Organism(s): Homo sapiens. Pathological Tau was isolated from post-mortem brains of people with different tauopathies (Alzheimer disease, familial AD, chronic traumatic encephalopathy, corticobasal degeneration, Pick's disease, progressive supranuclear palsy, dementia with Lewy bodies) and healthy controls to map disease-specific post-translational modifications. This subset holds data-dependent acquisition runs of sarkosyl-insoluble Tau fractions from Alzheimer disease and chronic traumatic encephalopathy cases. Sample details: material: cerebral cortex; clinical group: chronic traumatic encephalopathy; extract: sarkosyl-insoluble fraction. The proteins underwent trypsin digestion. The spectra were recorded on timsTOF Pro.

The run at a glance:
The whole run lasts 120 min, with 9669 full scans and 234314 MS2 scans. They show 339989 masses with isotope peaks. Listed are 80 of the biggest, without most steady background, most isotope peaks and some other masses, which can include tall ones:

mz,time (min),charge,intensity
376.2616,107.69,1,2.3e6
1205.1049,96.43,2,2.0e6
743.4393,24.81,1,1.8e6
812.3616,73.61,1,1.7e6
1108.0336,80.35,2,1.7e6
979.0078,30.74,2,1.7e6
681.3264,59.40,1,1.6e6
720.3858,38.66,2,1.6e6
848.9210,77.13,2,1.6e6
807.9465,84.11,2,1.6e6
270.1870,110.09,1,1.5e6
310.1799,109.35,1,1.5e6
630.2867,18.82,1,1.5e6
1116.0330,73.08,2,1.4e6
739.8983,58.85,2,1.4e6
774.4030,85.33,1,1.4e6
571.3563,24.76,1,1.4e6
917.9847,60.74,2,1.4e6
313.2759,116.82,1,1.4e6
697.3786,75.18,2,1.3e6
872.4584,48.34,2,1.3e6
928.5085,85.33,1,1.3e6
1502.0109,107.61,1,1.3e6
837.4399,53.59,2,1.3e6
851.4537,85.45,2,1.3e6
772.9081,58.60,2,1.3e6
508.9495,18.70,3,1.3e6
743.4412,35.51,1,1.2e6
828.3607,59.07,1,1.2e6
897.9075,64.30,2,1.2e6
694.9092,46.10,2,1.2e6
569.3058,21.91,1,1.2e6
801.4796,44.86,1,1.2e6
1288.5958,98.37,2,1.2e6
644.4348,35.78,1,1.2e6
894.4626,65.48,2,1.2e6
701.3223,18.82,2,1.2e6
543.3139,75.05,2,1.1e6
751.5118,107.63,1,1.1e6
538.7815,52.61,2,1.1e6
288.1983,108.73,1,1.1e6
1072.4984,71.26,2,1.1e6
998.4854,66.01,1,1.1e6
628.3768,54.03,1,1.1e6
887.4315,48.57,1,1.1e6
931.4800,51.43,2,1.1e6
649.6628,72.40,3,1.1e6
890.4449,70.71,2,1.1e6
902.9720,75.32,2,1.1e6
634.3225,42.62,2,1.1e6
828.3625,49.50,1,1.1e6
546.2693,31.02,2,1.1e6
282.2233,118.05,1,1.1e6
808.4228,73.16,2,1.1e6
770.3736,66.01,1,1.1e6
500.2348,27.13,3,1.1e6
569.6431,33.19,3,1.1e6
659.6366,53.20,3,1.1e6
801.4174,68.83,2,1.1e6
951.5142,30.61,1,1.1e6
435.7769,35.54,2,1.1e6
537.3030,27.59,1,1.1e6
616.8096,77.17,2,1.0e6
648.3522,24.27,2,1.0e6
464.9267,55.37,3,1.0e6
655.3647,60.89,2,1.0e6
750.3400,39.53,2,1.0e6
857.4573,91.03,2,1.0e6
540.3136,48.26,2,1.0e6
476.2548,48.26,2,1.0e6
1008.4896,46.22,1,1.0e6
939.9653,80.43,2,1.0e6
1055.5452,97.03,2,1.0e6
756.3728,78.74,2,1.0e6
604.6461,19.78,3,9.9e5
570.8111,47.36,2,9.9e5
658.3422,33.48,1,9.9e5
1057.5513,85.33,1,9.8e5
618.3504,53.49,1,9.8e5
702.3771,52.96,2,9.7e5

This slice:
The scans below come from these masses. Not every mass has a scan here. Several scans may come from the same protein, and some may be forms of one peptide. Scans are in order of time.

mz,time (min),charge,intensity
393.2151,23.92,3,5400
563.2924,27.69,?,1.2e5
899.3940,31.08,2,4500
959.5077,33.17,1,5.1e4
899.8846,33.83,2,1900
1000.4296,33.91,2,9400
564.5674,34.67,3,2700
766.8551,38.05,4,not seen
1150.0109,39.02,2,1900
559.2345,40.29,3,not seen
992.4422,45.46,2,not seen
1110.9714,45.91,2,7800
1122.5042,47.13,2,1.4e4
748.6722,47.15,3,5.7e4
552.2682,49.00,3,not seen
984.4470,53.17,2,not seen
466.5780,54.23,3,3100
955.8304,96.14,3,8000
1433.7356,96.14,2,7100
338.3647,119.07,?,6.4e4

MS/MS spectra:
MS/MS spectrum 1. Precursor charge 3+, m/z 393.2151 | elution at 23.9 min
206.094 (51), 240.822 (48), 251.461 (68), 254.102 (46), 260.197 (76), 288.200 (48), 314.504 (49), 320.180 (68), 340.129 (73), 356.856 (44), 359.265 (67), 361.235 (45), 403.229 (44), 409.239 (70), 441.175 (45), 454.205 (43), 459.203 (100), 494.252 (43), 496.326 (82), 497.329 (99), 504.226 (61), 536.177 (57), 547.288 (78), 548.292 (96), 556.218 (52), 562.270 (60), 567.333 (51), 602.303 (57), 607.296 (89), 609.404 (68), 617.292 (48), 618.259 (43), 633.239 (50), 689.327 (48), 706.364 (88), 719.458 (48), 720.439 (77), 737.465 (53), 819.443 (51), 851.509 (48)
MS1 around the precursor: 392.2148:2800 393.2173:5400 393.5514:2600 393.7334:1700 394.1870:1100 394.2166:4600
Suggested sequence: DPNNQLHVIK
Confidence: 0.99
Protein: Trafficking protein particle complex subunit 8 (TRAPPC8, Q9Y2L5)
What each peak is: [(260.20, "y2"), (359.27, "y3"), (496.33, "y4"), (609.40, "y5"), (737.47, "y6"), (851.51, "y7"), (441.18, "b4"), (720.44, "y6-NH3"), (454.21, "int PNNQ")]

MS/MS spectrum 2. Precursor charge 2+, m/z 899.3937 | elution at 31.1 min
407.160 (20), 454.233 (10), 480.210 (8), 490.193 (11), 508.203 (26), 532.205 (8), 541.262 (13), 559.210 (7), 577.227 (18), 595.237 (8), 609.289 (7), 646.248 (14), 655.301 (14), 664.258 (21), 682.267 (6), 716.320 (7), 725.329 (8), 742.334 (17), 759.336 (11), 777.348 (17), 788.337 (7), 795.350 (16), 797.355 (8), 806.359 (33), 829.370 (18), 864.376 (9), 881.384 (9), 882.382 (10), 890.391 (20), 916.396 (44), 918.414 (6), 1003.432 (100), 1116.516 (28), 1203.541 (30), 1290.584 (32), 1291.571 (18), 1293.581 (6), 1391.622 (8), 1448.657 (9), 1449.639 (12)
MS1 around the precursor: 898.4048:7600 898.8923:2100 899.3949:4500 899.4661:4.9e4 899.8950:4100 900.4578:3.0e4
Suggested sequence: DAYGTSSLSSSSNSGSYK
Confidence: 0.99
Protein: Syntaphilin (SNPH, O15079)
What each peak is: [(454.23, "y4"), (541.26, "y5"), (655.30, "y6"), (742.33, "y7"), (829.37, "y8"), (916.40, "y9"), (1003.43, "y10"), (1116.52, "y11"), (1203.54, "y12"), (1290.58, "y13"), (1391.62, "y14"), (1448.66, "y15"), (806.36, "y16²⁺"), (407.16, "b4"), (508.20, "b5"), (595.24, "b6"), (682.27, "b7"), (795.35, "b8"), (882.38, "b9"), (716.32, "y15-NH3²⁺"), (797.36, "y16-H2O²⁺"), (490.19, "b5-H2O"), (577.23, "b6-H2O"), (664.26, "b7-H2O"), (777.35, "b8-H2O"), (864.38, "b9-H2O"), (480.21, "a5"), (890.39, "parent-H2O²⁺")]

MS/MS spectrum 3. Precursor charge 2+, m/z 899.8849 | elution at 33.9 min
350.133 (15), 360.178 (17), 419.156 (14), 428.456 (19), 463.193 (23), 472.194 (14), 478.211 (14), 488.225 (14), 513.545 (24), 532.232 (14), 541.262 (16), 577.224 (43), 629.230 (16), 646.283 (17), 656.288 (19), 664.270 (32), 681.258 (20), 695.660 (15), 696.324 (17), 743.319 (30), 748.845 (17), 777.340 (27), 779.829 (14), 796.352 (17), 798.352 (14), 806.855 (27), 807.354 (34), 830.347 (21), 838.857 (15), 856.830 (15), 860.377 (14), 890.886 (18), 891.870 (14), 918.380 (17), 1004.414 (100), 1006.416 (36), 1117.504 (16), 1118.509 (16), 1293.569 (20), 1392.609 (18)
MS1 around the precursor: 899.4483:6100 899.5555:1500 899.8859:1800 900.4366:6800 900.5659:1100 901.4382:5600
Relative to scan 2, this peptide measures about 0.98 Da heavier. Shared peaks include scan 2's y5. Shifted by that mass: that scan's y6 to 656.29, y7 to 743.32, y8 to 830.35, y10 to 1004.41, y11 to 1117.50.
Suggested sequence: DAYGTSSLSSSSN[+0.9840]SGSYK
Confidence: 0.98
Protein: Syntaphilin (SNPH, O15079)
What each peak is: [(541.26, "y5"), (656.29, "y6"), (743.32, "y7"), (830.35, "y8"), (1004.41, "y10"), (1117.50, "y11"), (646.28, "y13²⁺"), (1392.61, "y14"), (806.86, "y16²⁺"), (350.13, "b3"), (798.35, "y16-NH3²⁺"), (577.22, "b6-H2O"), (777.34, "b8-H2O"), (890.89, "parent-H2O²⁺"), (807.35, "y16²⁺ iso1"), (1118.51, "y11 iso1")]

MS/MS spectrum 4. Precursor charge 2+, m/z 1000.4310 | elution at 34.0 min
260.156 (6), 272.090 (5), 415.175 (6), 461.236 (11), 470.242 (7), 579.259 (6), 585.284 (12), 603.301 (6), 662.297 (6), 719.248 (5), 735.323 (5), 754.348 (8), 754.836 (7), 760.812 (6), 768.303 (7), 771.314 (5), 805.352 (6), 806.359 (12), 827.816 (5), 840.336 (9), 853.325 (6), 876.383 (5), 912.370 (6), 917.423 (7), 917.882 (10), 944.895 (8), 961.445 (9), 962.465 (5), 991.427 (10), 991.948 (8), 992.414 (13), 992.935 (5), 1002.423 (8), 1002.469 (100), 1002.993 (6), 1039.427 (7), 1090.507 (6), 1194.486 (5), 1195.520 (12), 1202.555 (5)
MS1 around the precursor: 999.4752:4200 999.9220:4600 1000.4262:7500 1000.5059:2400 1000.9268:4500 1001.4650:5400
Suggested sequence: LLC[+71.0371]GM[+15.9949]EAGVQASC[+71.0371]M[+15.9949]QER
Confidence: 0.90
Protein: Syntaphilin (SNPH, O15079)
What each peak is: [(579.26, "y4"), (840.34, "y6"), (1039.43, "y8"), (1195.52, "y10"), (805.35, "b7"), (961.45, "b9"), (1202.56, "y11-CH4SO"), (991.43, "parent-H2O²⁺")]

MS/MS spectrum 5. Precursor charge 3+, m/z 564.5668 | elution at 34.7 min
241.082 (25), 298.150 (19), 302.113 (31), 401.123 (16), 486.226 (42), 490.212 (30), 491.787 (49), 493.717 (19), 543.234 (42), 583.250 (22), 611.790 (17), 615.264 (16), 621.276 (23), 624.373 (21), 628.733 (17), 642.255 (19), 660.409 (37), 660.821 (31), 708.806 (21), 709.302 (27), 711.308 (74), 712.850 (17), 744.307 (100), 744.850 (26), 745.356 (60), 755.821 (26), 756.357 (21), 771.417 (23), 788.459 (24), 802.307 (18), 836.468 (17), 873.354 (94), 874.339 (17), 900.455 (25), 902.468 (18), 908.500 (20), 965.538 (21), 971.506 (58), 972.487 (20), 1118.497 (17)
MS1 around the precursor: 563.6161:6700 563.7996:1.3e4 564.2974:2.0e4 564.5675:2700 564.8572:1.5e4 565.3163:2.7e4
Suggested sequence: M[+15.9949]QEDWIEEEC[+71.0371]HR
Confidence: 0.99
Protein: Syntaphilin (SNPH, O15079)
What each peak is: [(486.23, "y3"), (615.26, "y4"), (744.31, "y5"), (873.35, "y6"), (493.72, "y7²⁺"), (708.81, "y10²⁺"), (642.26, "b5-CH4SO"), (802.31, "b6-NH3"), (543.23, "parent-CH4SO³⁺"), (709.30, "y10²⁺ iso1")]

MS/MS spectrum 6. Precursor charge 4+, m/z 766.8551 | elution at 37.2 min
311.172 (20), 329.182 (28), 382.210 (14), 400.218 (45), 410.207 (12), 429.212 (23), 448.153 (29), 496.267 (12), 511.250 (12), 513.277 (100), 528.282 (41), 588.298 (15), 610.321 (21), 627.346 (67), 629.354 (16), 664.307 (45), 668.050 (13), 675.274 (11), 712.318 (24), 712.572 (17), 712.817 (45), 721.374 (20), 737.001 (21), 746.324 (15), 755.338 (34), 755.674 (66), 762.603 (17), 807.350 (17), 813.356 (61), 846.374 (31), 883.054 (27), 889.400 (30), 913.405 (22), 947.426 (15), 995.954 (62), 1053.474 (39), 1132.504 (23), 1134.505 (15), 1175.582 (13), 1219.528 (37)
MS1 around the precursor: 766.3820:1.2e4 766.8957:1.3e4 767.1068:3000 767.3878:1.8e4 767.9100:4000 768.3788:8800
Suggested sequence: VTQAQVC[+71.0371]GTDPESGDRC[+71.0371]PELDAHPSGPR
Confidence: 0.90
Protein: Syntaphilin (SNPH, O15079)
What each peak is: [(513.28, "y5"), (721.37, "y7"), (1175.58, "y11"), (588.30, "y11²⁺"), (947.43, "y17²⁺"), (995.95, "y18²⁺"), (664.31, "y18³⁺"), (1053.47, "y19²⁺"), (1132.50, "y21²⁺"), (755.34, "y21³⁺"), (1219.53, "y22²⁺"), (813.36, "y22³⁺"), (846.37, "y23³⁺"), (329.18, "b3"), (400.22, "b4"), (528.28, "b5"), (627.35, "b6"), (311.17, "b3-H2O"), (382.21, "b4-H2O"), (511.25, "b5-NH3"), (610.32, "b6-NH3"), (762.60, "parent-NH3⁴⁺"), (429.21, "int TQAQ"), (448.15, "int C[+71.0371]GTD"), (755.67, "y21³⁺ iso1")]

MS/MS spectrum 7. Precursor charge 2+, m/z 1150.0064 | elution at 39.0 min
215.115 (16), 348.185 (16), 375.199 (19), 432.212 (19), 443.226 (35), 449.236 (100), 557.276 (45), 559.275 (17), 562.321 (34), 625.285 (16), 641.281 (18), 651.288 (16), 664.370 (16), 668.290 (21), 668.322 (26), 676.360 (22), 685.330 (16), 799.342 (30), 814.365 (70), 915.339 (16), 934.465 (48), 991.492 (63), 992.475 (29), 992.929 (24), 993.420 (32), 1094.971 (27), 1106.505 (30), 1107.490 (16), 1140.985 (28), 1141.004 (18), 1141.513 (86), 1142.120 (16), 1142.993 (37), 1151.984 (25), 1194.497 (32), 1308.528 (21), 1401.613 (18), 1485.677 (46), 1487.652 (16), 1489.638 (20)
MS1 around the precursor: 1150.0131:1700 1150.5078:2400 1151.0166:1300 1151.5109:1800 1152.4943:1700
Suggested sequence: NSIQNQESYEDGPC[+71.0371]TITSNK
Confidence: 0.99
Protein: Trafficking protein particle complex subunit 8 (TRAPPC8, Q9Y2L5)
What each peak is: [(348.19, "y3"), (449.24, "y4"), (562.32, "y5"), (934.47, "y8"), (991.49, "y9"), (1106.51, "y10"), (1485.68, "y13"), (992.93, "y17²⁺"), (443.23, "b4"), (557.28, "b5"), (685.33, "b6"), (814.37, "b7"), (1308.53, "b11"), (432.21, "y4-NH3"), (799.34, "y14-NH3²⁺"), (668.29, "b6-NH3"), (1141.00, "parent-H2O²⁺"), (1141.51, "parent-NH3²⁺")]

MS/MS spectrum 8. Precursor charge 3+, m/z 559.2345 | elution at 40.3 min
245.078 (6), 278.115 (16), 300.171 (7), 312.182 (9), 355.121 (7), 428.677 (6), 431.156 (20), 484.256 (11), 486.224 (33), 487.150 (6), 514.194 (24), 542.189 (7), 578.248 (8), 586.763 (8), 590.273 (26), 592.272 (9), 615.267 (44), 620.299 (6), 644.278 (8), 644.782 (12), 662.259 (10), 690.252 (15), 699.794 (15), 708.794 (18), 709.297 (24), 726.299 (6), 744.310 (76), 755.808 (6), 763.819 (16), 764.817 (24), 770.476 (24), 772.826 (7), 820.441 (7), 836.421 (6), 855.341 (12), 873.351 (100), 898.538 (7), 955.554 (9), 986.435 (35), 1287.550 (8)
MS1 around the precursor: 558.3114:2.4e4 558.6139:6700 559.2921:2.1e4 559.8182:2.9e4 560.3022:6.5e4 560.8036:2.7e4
Compared with scan 5, this peptide measures about 16.00 Da lighter. Shared peaks include scan 5's y3, y4, y5, y6 and y10²⁺.
Suggested sequence: MQEDWIEEEC[+71.0371]HR
Confidence: 0.99
Protein: Syntaphilin (SNPH, O15079)
What each peak is: [(312.18, "y2"), (486.22, "y3"), (615.27, "y4"), (744.31, "y5"), (873.35, "y6"), (986.44, "y7"), (586.76, "y8²⁺"), (1287.55, "y9"), (644.28, "y9²⁺"), (708.79, "y10²⁺"), (772.83, "y11²⁺"), (690.25, "b5"), (726.30, "y5-H2O"), (855.34, "y6-H2O"), (578.25, "y8-NH3²⁺"), (699.79, "y10-H2O²⁺"), (763.82, "y11-H2O²⁺"), (487.15, "b4-NH3"), (662.26, "a5"), (245.08, "int ED"), (300.17, "int WI"), (431.16, "int EDW"), (644.78, "y9²⁺ iso1"), (709.30, "y10²⁺ iso1")]
Another precursor seems to contribute: YGGAPQALTLK, 2+, precursor 559.82. Ions: b3 278.12, y7 770.48, y9 898.54, y10 955.55

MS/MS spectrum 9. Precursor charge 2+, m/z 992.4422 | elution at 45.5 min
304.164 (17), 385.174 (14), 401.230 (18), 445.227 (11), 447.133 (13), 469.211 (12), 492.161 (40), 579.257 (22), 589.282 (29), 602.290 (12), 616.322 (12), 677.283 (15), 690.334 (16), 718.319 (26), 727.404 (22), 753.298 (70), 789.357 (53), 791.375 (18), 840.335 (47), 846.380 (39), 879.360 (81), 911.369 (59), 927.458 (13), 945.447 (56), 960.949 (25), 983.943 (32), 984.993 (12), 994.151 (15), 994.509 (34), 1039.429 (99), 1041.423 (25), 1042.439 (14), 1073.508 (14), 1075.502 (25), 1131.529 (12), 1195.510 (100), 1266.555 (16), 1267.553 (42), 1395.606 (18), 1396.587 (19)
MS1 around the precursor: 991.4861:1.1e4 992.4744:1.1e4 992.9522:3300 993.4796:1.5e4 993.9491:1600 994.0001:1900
Compared with scan 4, this peptide measures about 15.98 Da lighter. Shared peaks include that scan's y4, y6, y8 and y10. Moved by the same mass: that scan's b7 to 789.36, b9 to 945.45.
Suggested sequence: LLC[+71.0371]GMEAGVQASC[+71.0371]M[+15.9949]QER
Confidence: 0.99
Protein: Syntaphilin (SNPH, O15079)
What each peak is: [(304.16, "y2"), (579.26, "y4"), (753.30, "y5"), (840.34, "y6"), (911.37, "y7"), (1039.43, "y8"), (1195.51, "y10"), (1266.56, "y11"), (1395.61, "y12"), (879.36, "y15²⁺"), (589.28, "b5"), (718.32, "b6"), (789.36, "b7"), (846.38, "b8"), (945.45, "b9"), (1073.51, "b10"), (927.46, "b9-H2O"), (690.33, "a6"), (983.94, "parent-NH3²⁺")]

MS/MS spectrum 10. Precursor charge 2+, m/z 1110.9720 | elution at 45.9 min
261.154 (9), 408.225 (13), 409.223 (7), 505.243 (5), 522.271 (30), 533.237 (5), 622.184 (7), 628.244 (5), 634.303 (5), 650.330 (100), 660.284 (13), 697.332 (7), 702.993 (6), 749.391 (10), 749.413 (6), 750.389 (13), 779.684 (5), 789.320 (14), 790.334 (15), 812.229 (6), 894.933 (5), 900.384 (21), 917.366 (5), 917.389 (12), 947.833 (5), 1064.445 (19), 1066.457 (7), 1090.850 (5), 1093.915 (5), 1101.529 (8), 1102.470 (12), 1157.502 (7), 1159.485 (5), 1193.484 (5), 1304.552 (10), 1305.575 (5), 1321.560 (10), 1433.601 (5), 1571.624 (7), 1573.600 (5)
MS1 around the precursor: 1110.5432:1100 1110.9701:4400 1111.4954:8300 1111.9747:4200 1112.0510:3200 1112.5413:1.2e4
Suggested sequence: ADETKDEQFEQC[+47.9847]VQNFNK
Confidence: 0.90
Protein: Myc box-dependent-interacting protein 1 (BIN1, O00499)
What each peak is: [(261.15, "y2"), (408.23, "y3"), (522.27, "y4"), (650.33, "y5"), (749.39, "y6"), (900.38, "y7"), (1157.50, "y9"), (1304.55, "y10"), (660.28, "b6"), (789.32, "b7"), (917.39, "b8"), (1064.45, "b9"), (1193.48, "b10"), (1321.56, "b11"), (1571.62, "b13"), (505.24, "y4-NH3"), (1066.46, "y17-H2O²⁺"), (1102.47, "parent-NH3²⁺"), (533.24, "int QFEQ")]

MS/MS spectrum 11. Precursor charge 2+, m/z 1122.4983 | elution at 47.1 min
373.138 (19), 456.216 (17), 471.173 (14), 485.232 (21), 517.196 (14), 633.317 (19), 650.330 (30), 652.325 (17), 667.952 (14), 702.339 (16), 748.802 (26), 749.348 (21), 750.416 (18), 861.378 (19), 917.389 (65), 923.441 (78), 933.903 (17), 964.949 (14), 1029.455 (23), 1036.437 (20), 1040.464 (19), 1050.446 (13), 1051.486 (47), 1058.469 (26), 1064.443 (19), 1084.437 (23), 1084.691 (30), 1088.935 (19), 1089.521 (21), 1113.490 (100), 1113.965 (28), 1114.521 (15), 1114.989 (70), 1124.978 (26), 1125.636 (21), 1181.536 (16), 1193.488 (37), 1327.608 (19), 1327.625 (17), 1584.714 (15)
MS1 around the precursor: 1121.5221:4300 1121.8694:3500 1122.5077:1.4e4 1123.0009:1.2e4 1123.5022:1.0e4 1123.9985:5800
Relative to scan 10, this peptide measures about 23.05 Da heavier. Recurring here: that scan's b8, b9, b10 and y5. Shifted by that mass: scan 10's y7 to 923.44, y10 to 1327.61.
Suggested sequence: ADETKDEQFEQC[+71.0371]VQNFNK
Confidence: 0.90
Protein: Myc box-dependent-interacting protein 1 (BIN1, O00499)
What each peak is: [(650.33, "y5"), (923.44, "y7"), (1051.49, "y8"), (1327.61, "y10"), (1584.71, "y12"), (964.95, "y15²⁺"), (1029.46, "y16²⁺"), (917.39, "b8"), (1064.44, "b9"), (1193.49, "b10"), (1113.49, "parent-H2O²⁺"), (1113.97, "parent-NH3²⁺"), (373.14, "int DEQ")]

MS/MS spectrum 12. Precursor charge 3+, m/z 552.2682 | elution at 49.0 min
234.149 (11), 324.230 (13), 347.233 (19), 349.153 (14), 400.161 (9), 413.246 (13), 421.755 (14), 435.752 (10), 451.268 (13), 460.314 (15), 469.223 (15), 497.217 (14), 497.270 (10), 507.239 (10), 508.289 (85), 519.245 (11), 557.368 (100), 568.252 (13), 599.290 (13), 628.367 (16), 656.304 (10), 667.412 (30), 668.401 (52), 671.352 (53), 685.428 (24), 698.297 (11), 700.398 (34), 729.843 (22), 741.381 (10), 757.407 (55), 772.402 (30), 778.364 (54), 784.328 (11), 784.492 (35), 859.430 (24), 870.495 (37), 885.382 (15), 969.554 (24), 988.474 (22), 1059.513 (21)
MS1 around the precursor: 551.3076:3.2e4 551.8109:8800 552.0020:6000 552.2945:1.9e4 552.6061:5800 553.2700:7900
Suggested sequence: VPFDHAESTYGLYR
Confidence: 0.99
Protein: 6-phosphogluconolactonase (PGLS, O95336)
What each peak is: [(451.27, "y3"), (508.29, "y4"), (671.35, "y5"), (772.40, "y6"), (859.43, "y7"), (988.47, "y8"), (1059.51, "y9"), (656.30, "y11²⁺"), (729.84, "y12²⁺"), (778.36, "y13²⁺"), (519.25, "y13³⁺"), (400.16, "int FDH"), (497.22, "int PFDH"), (568.25, "int PFDHA")]

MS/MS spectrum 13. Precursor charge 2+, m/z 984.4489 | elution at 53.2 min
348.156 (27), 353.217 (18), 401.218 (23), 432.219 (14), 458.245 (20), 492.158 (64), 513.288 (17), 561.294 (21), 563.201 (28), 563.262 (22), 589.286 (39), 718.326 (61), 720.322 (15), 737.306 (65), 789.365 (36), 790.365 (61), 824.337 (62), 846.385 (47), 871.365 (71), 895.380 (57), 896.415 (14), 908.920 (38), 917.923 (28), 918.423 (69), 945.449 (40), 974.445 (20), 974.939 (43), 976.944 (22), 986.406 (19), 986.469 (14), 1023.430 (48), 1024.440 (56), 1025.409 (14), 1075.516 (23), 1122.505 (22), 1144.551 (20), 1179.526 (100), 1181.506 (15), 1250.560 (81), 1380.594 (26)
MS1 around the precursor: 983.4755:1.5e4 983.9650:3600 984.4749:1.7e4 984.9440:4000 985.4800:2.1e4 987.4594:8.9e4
Relative to scan 9, the neutral mass is about 15.99 Da lighter. Recurring here: scan 9's b5, b6, b7, b8 and b9. Moved by the same mass: that scan's y4 to 563.26, y5 to 737.31, y6 to 824.34, y7 to 895.38, y8 to 1023.43.
Suggested sequence: LLC[+71.0371]GMEAGVQASC[+71.0371]MQER
Confidence: 0.99
Protein: Syntaphilin (SNPH, O15079)
What each peak is: [(432.22, "y3"), (563.26, "y4"), (737.31, "y5"), (824.34, "y6"), (895.38, "y7"), (1023.43, "y8"), (1122.51, "y9"), (1179.53, "y10"), (1250.56, "y11"), (871.37, "y15²⁺"), (401.22, "b3"), (458.25, "b4"), (589.29, "b5"), (718.33, "b6"), (789.37, "b7"), (846.39, "b8"), (945.45, "b9"), (1144.55, "b11"), (492.16, "int C[+71.0371]GME"), (1024.44, "y8 iso1")]

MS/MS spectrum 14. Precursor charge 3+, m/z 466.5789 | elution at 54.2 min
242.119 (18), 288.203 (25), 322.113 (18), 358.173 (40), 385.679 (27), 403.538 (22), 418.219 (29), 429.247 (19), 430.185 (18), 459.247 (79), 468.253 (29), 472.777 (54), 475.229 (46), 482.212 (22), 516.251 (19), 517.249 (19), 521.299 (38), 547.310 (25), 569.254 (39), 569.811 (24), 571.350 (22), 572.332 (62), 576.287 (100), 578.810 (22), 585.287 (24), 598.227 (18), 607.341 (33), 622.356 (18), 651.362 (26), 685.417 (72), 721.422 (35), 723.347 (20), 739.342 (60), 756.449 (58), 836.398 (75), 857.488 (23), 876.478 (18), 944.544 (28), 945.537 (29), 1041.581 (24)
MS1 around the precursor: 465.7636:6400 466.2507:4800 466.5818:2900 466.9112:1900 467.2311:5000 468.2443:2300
Suggested sequence: SGPDPSTAILHFR
Confidence: 0.99
Protein: Microsomal glutathione S-transferase 1 (MGST1, P10620)
What each peak is: [(459.25, "y3"), (572.33, "y4"), (685.42, "y5"), (756.45, "y6"), (857.49, "y7"), (429.25, "y7²⁺"), (944.54, "y8"), (472.78, "y8²⁺"), (1041.58, "y9"), (521.30, "y9²⁺"), (578.81, "y10²⁺"), (569.81, "y10-H2O²⁺"), (569.25, "int PDPSTA")]

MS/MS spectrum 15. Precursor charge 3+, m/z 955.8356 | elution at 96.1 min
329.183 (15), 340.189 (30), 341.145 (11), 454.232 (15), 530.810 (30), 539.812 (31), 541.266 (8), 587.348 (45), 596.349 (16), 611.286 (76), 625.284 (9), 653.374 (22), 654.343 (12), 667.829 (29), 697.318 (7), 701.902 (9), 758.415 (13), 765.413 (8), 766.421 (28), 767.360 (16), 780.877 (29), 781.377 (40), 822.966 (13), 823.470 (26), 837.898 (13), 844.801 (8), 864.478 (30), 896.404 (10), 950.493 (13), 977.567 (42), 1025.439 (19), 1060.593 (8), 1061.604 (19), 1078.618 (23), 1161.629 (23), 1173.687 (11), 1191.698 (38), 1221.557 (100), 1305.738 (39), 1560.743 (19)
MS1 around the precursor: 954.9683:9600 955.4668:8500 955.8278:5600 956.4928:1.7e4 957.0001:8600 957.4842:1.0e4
Suggested sequence: LPIPESQVITINPELPVEEAAEDYAK
Confidence: 0.85
Competing matches: PLIPESQVITINPELPVEEAAEDYAK (confidence 0.05)
Two adjacent residues could be the other way round.
Protein: 6-phosphogluconolactonase (PGLS, O95336)
What each peak is, taking the likeliest candidate: [(625.28, "y5"), (767.36, "y7"), (896.40, "y8"), (1025.44, "y9"), (1221.56, "y11"), (611.29, "y11²⁺"), (667.83, "y12²⁺"), (1560.74, "y14"), (780.88, "y14²⁺"), (837.90, "y15²⁺"), (765.41, "b7"), (864.48, "b8"), (977.57, "b9"), (1078.62, "b10"), (1191.70, "b11"), (1305.74, "b12"), (1060.59, "b10-H2O"), (1173.69, "b11-H2O"), (329.18, "int TIN"), (340.19, "int IPE"), (341.15, "int NPE"), (454.23, "int INPE"), (541.27, "int PESQV"), (654.34, "int PESQVI"), (781.38, "y14²⁺ iso1")]

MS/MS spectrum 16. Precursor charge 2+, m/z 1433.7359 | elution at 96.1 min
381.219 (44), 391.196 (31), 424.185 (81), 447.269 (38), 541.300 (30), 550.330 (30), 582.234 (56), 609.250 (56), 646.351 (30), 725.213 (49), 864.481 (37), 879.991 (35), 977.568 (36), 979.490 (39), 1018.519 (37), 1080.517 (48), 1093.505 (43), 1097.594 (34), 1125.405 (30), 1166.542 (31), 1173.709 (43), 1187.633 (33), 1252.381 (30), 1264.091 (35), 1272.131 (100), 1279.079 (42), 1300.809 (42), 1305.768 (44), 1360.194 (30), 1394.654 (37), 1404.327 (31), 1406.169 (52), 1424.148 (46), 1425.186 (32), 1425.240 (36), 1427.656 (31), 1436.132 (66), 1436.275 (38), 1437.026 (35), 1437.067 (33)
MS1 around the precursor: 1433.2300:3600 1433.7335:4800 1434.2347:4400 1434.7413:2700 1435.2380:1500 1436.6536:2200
Suggested sequence: none found

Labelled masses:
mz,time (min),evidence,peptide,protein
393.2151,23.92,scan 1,DPNNQLHVIK,TRAPPC8
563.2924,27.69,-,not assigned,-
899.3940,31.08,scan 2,DAYGTSSLSSSSNSGSYK,SNPH
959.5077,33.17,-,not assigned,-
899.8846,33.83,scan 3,DAYGTSSLSSSSN[+0.9840]SGSYK,SNPH
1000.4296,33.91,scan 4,LLC[+71.0371]GM[+15.9949]EAGVQASC[+71.0371]M[+15.9949]QER,SNPH
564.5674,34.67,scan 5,M[+15.9949]QEDWIEEEC[+71.0371]HR,SNPH
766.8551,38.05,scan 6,VTQAQVC[+71.0371]GTDPESGDRC[+71.0371]PELDAHPSGPR,SNPH
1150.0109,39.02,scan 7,NSIQNQESYEDGPC[+71.0371]TITSNK,TRAPPC8
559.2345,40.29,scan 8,MQEDWIEEEC[+71.0371]HR,SNPH
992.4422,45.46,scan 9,LLC[+71.0371]GMEAGVQASC[+71.0371]M[+15.9949]QER,SNPH
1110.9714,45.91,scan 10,ADETKDEQFEQC[+47.9847]VQNFNK,BIN1
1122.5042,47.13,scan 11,ADETKDEQFEQC[+71.0371]VQNFNK,BIN1
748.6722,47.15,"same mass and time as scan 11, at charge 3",ADETKDEQFEQC[+71.0371]VQNFNK,BIN1
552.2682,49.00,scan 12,VPFDHAESTYGLYR,PGLS
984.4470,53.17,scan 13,LLC[+71.0371]GMEAGVQASC[+71.0371]MQER,SNPH
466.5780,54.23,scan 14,SGPDPSTAILHFR,MGST1
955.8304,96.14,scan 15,LPIPESQVITINPELPVEEAAEDYAK,PGLS
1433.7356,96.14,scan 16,not assigned,-
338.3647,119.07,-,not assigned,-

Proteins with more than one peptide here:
- Scans 1 and 7: 2 peptides of Trafficking protein particle complex subunit 8 (TRAPPC8, Q9Y2L5). These scans cover residues 57-66 and 252-271 of its 1435 residues.
- Scans 2, 3, 4, 5, 6, 8, 9 and 13: 4 peptides of Syntaphilin (SNPH, O15079). These scans cover residues 27-44, 117-128, 296-312 and 332-359 of its 494 residues.
- Scans 12 and 15: 2 peptides of 6-phosphogluconolactonase (PGLS, O95336). These scans cover residues 83-96 and 103-128 of its 258 residues.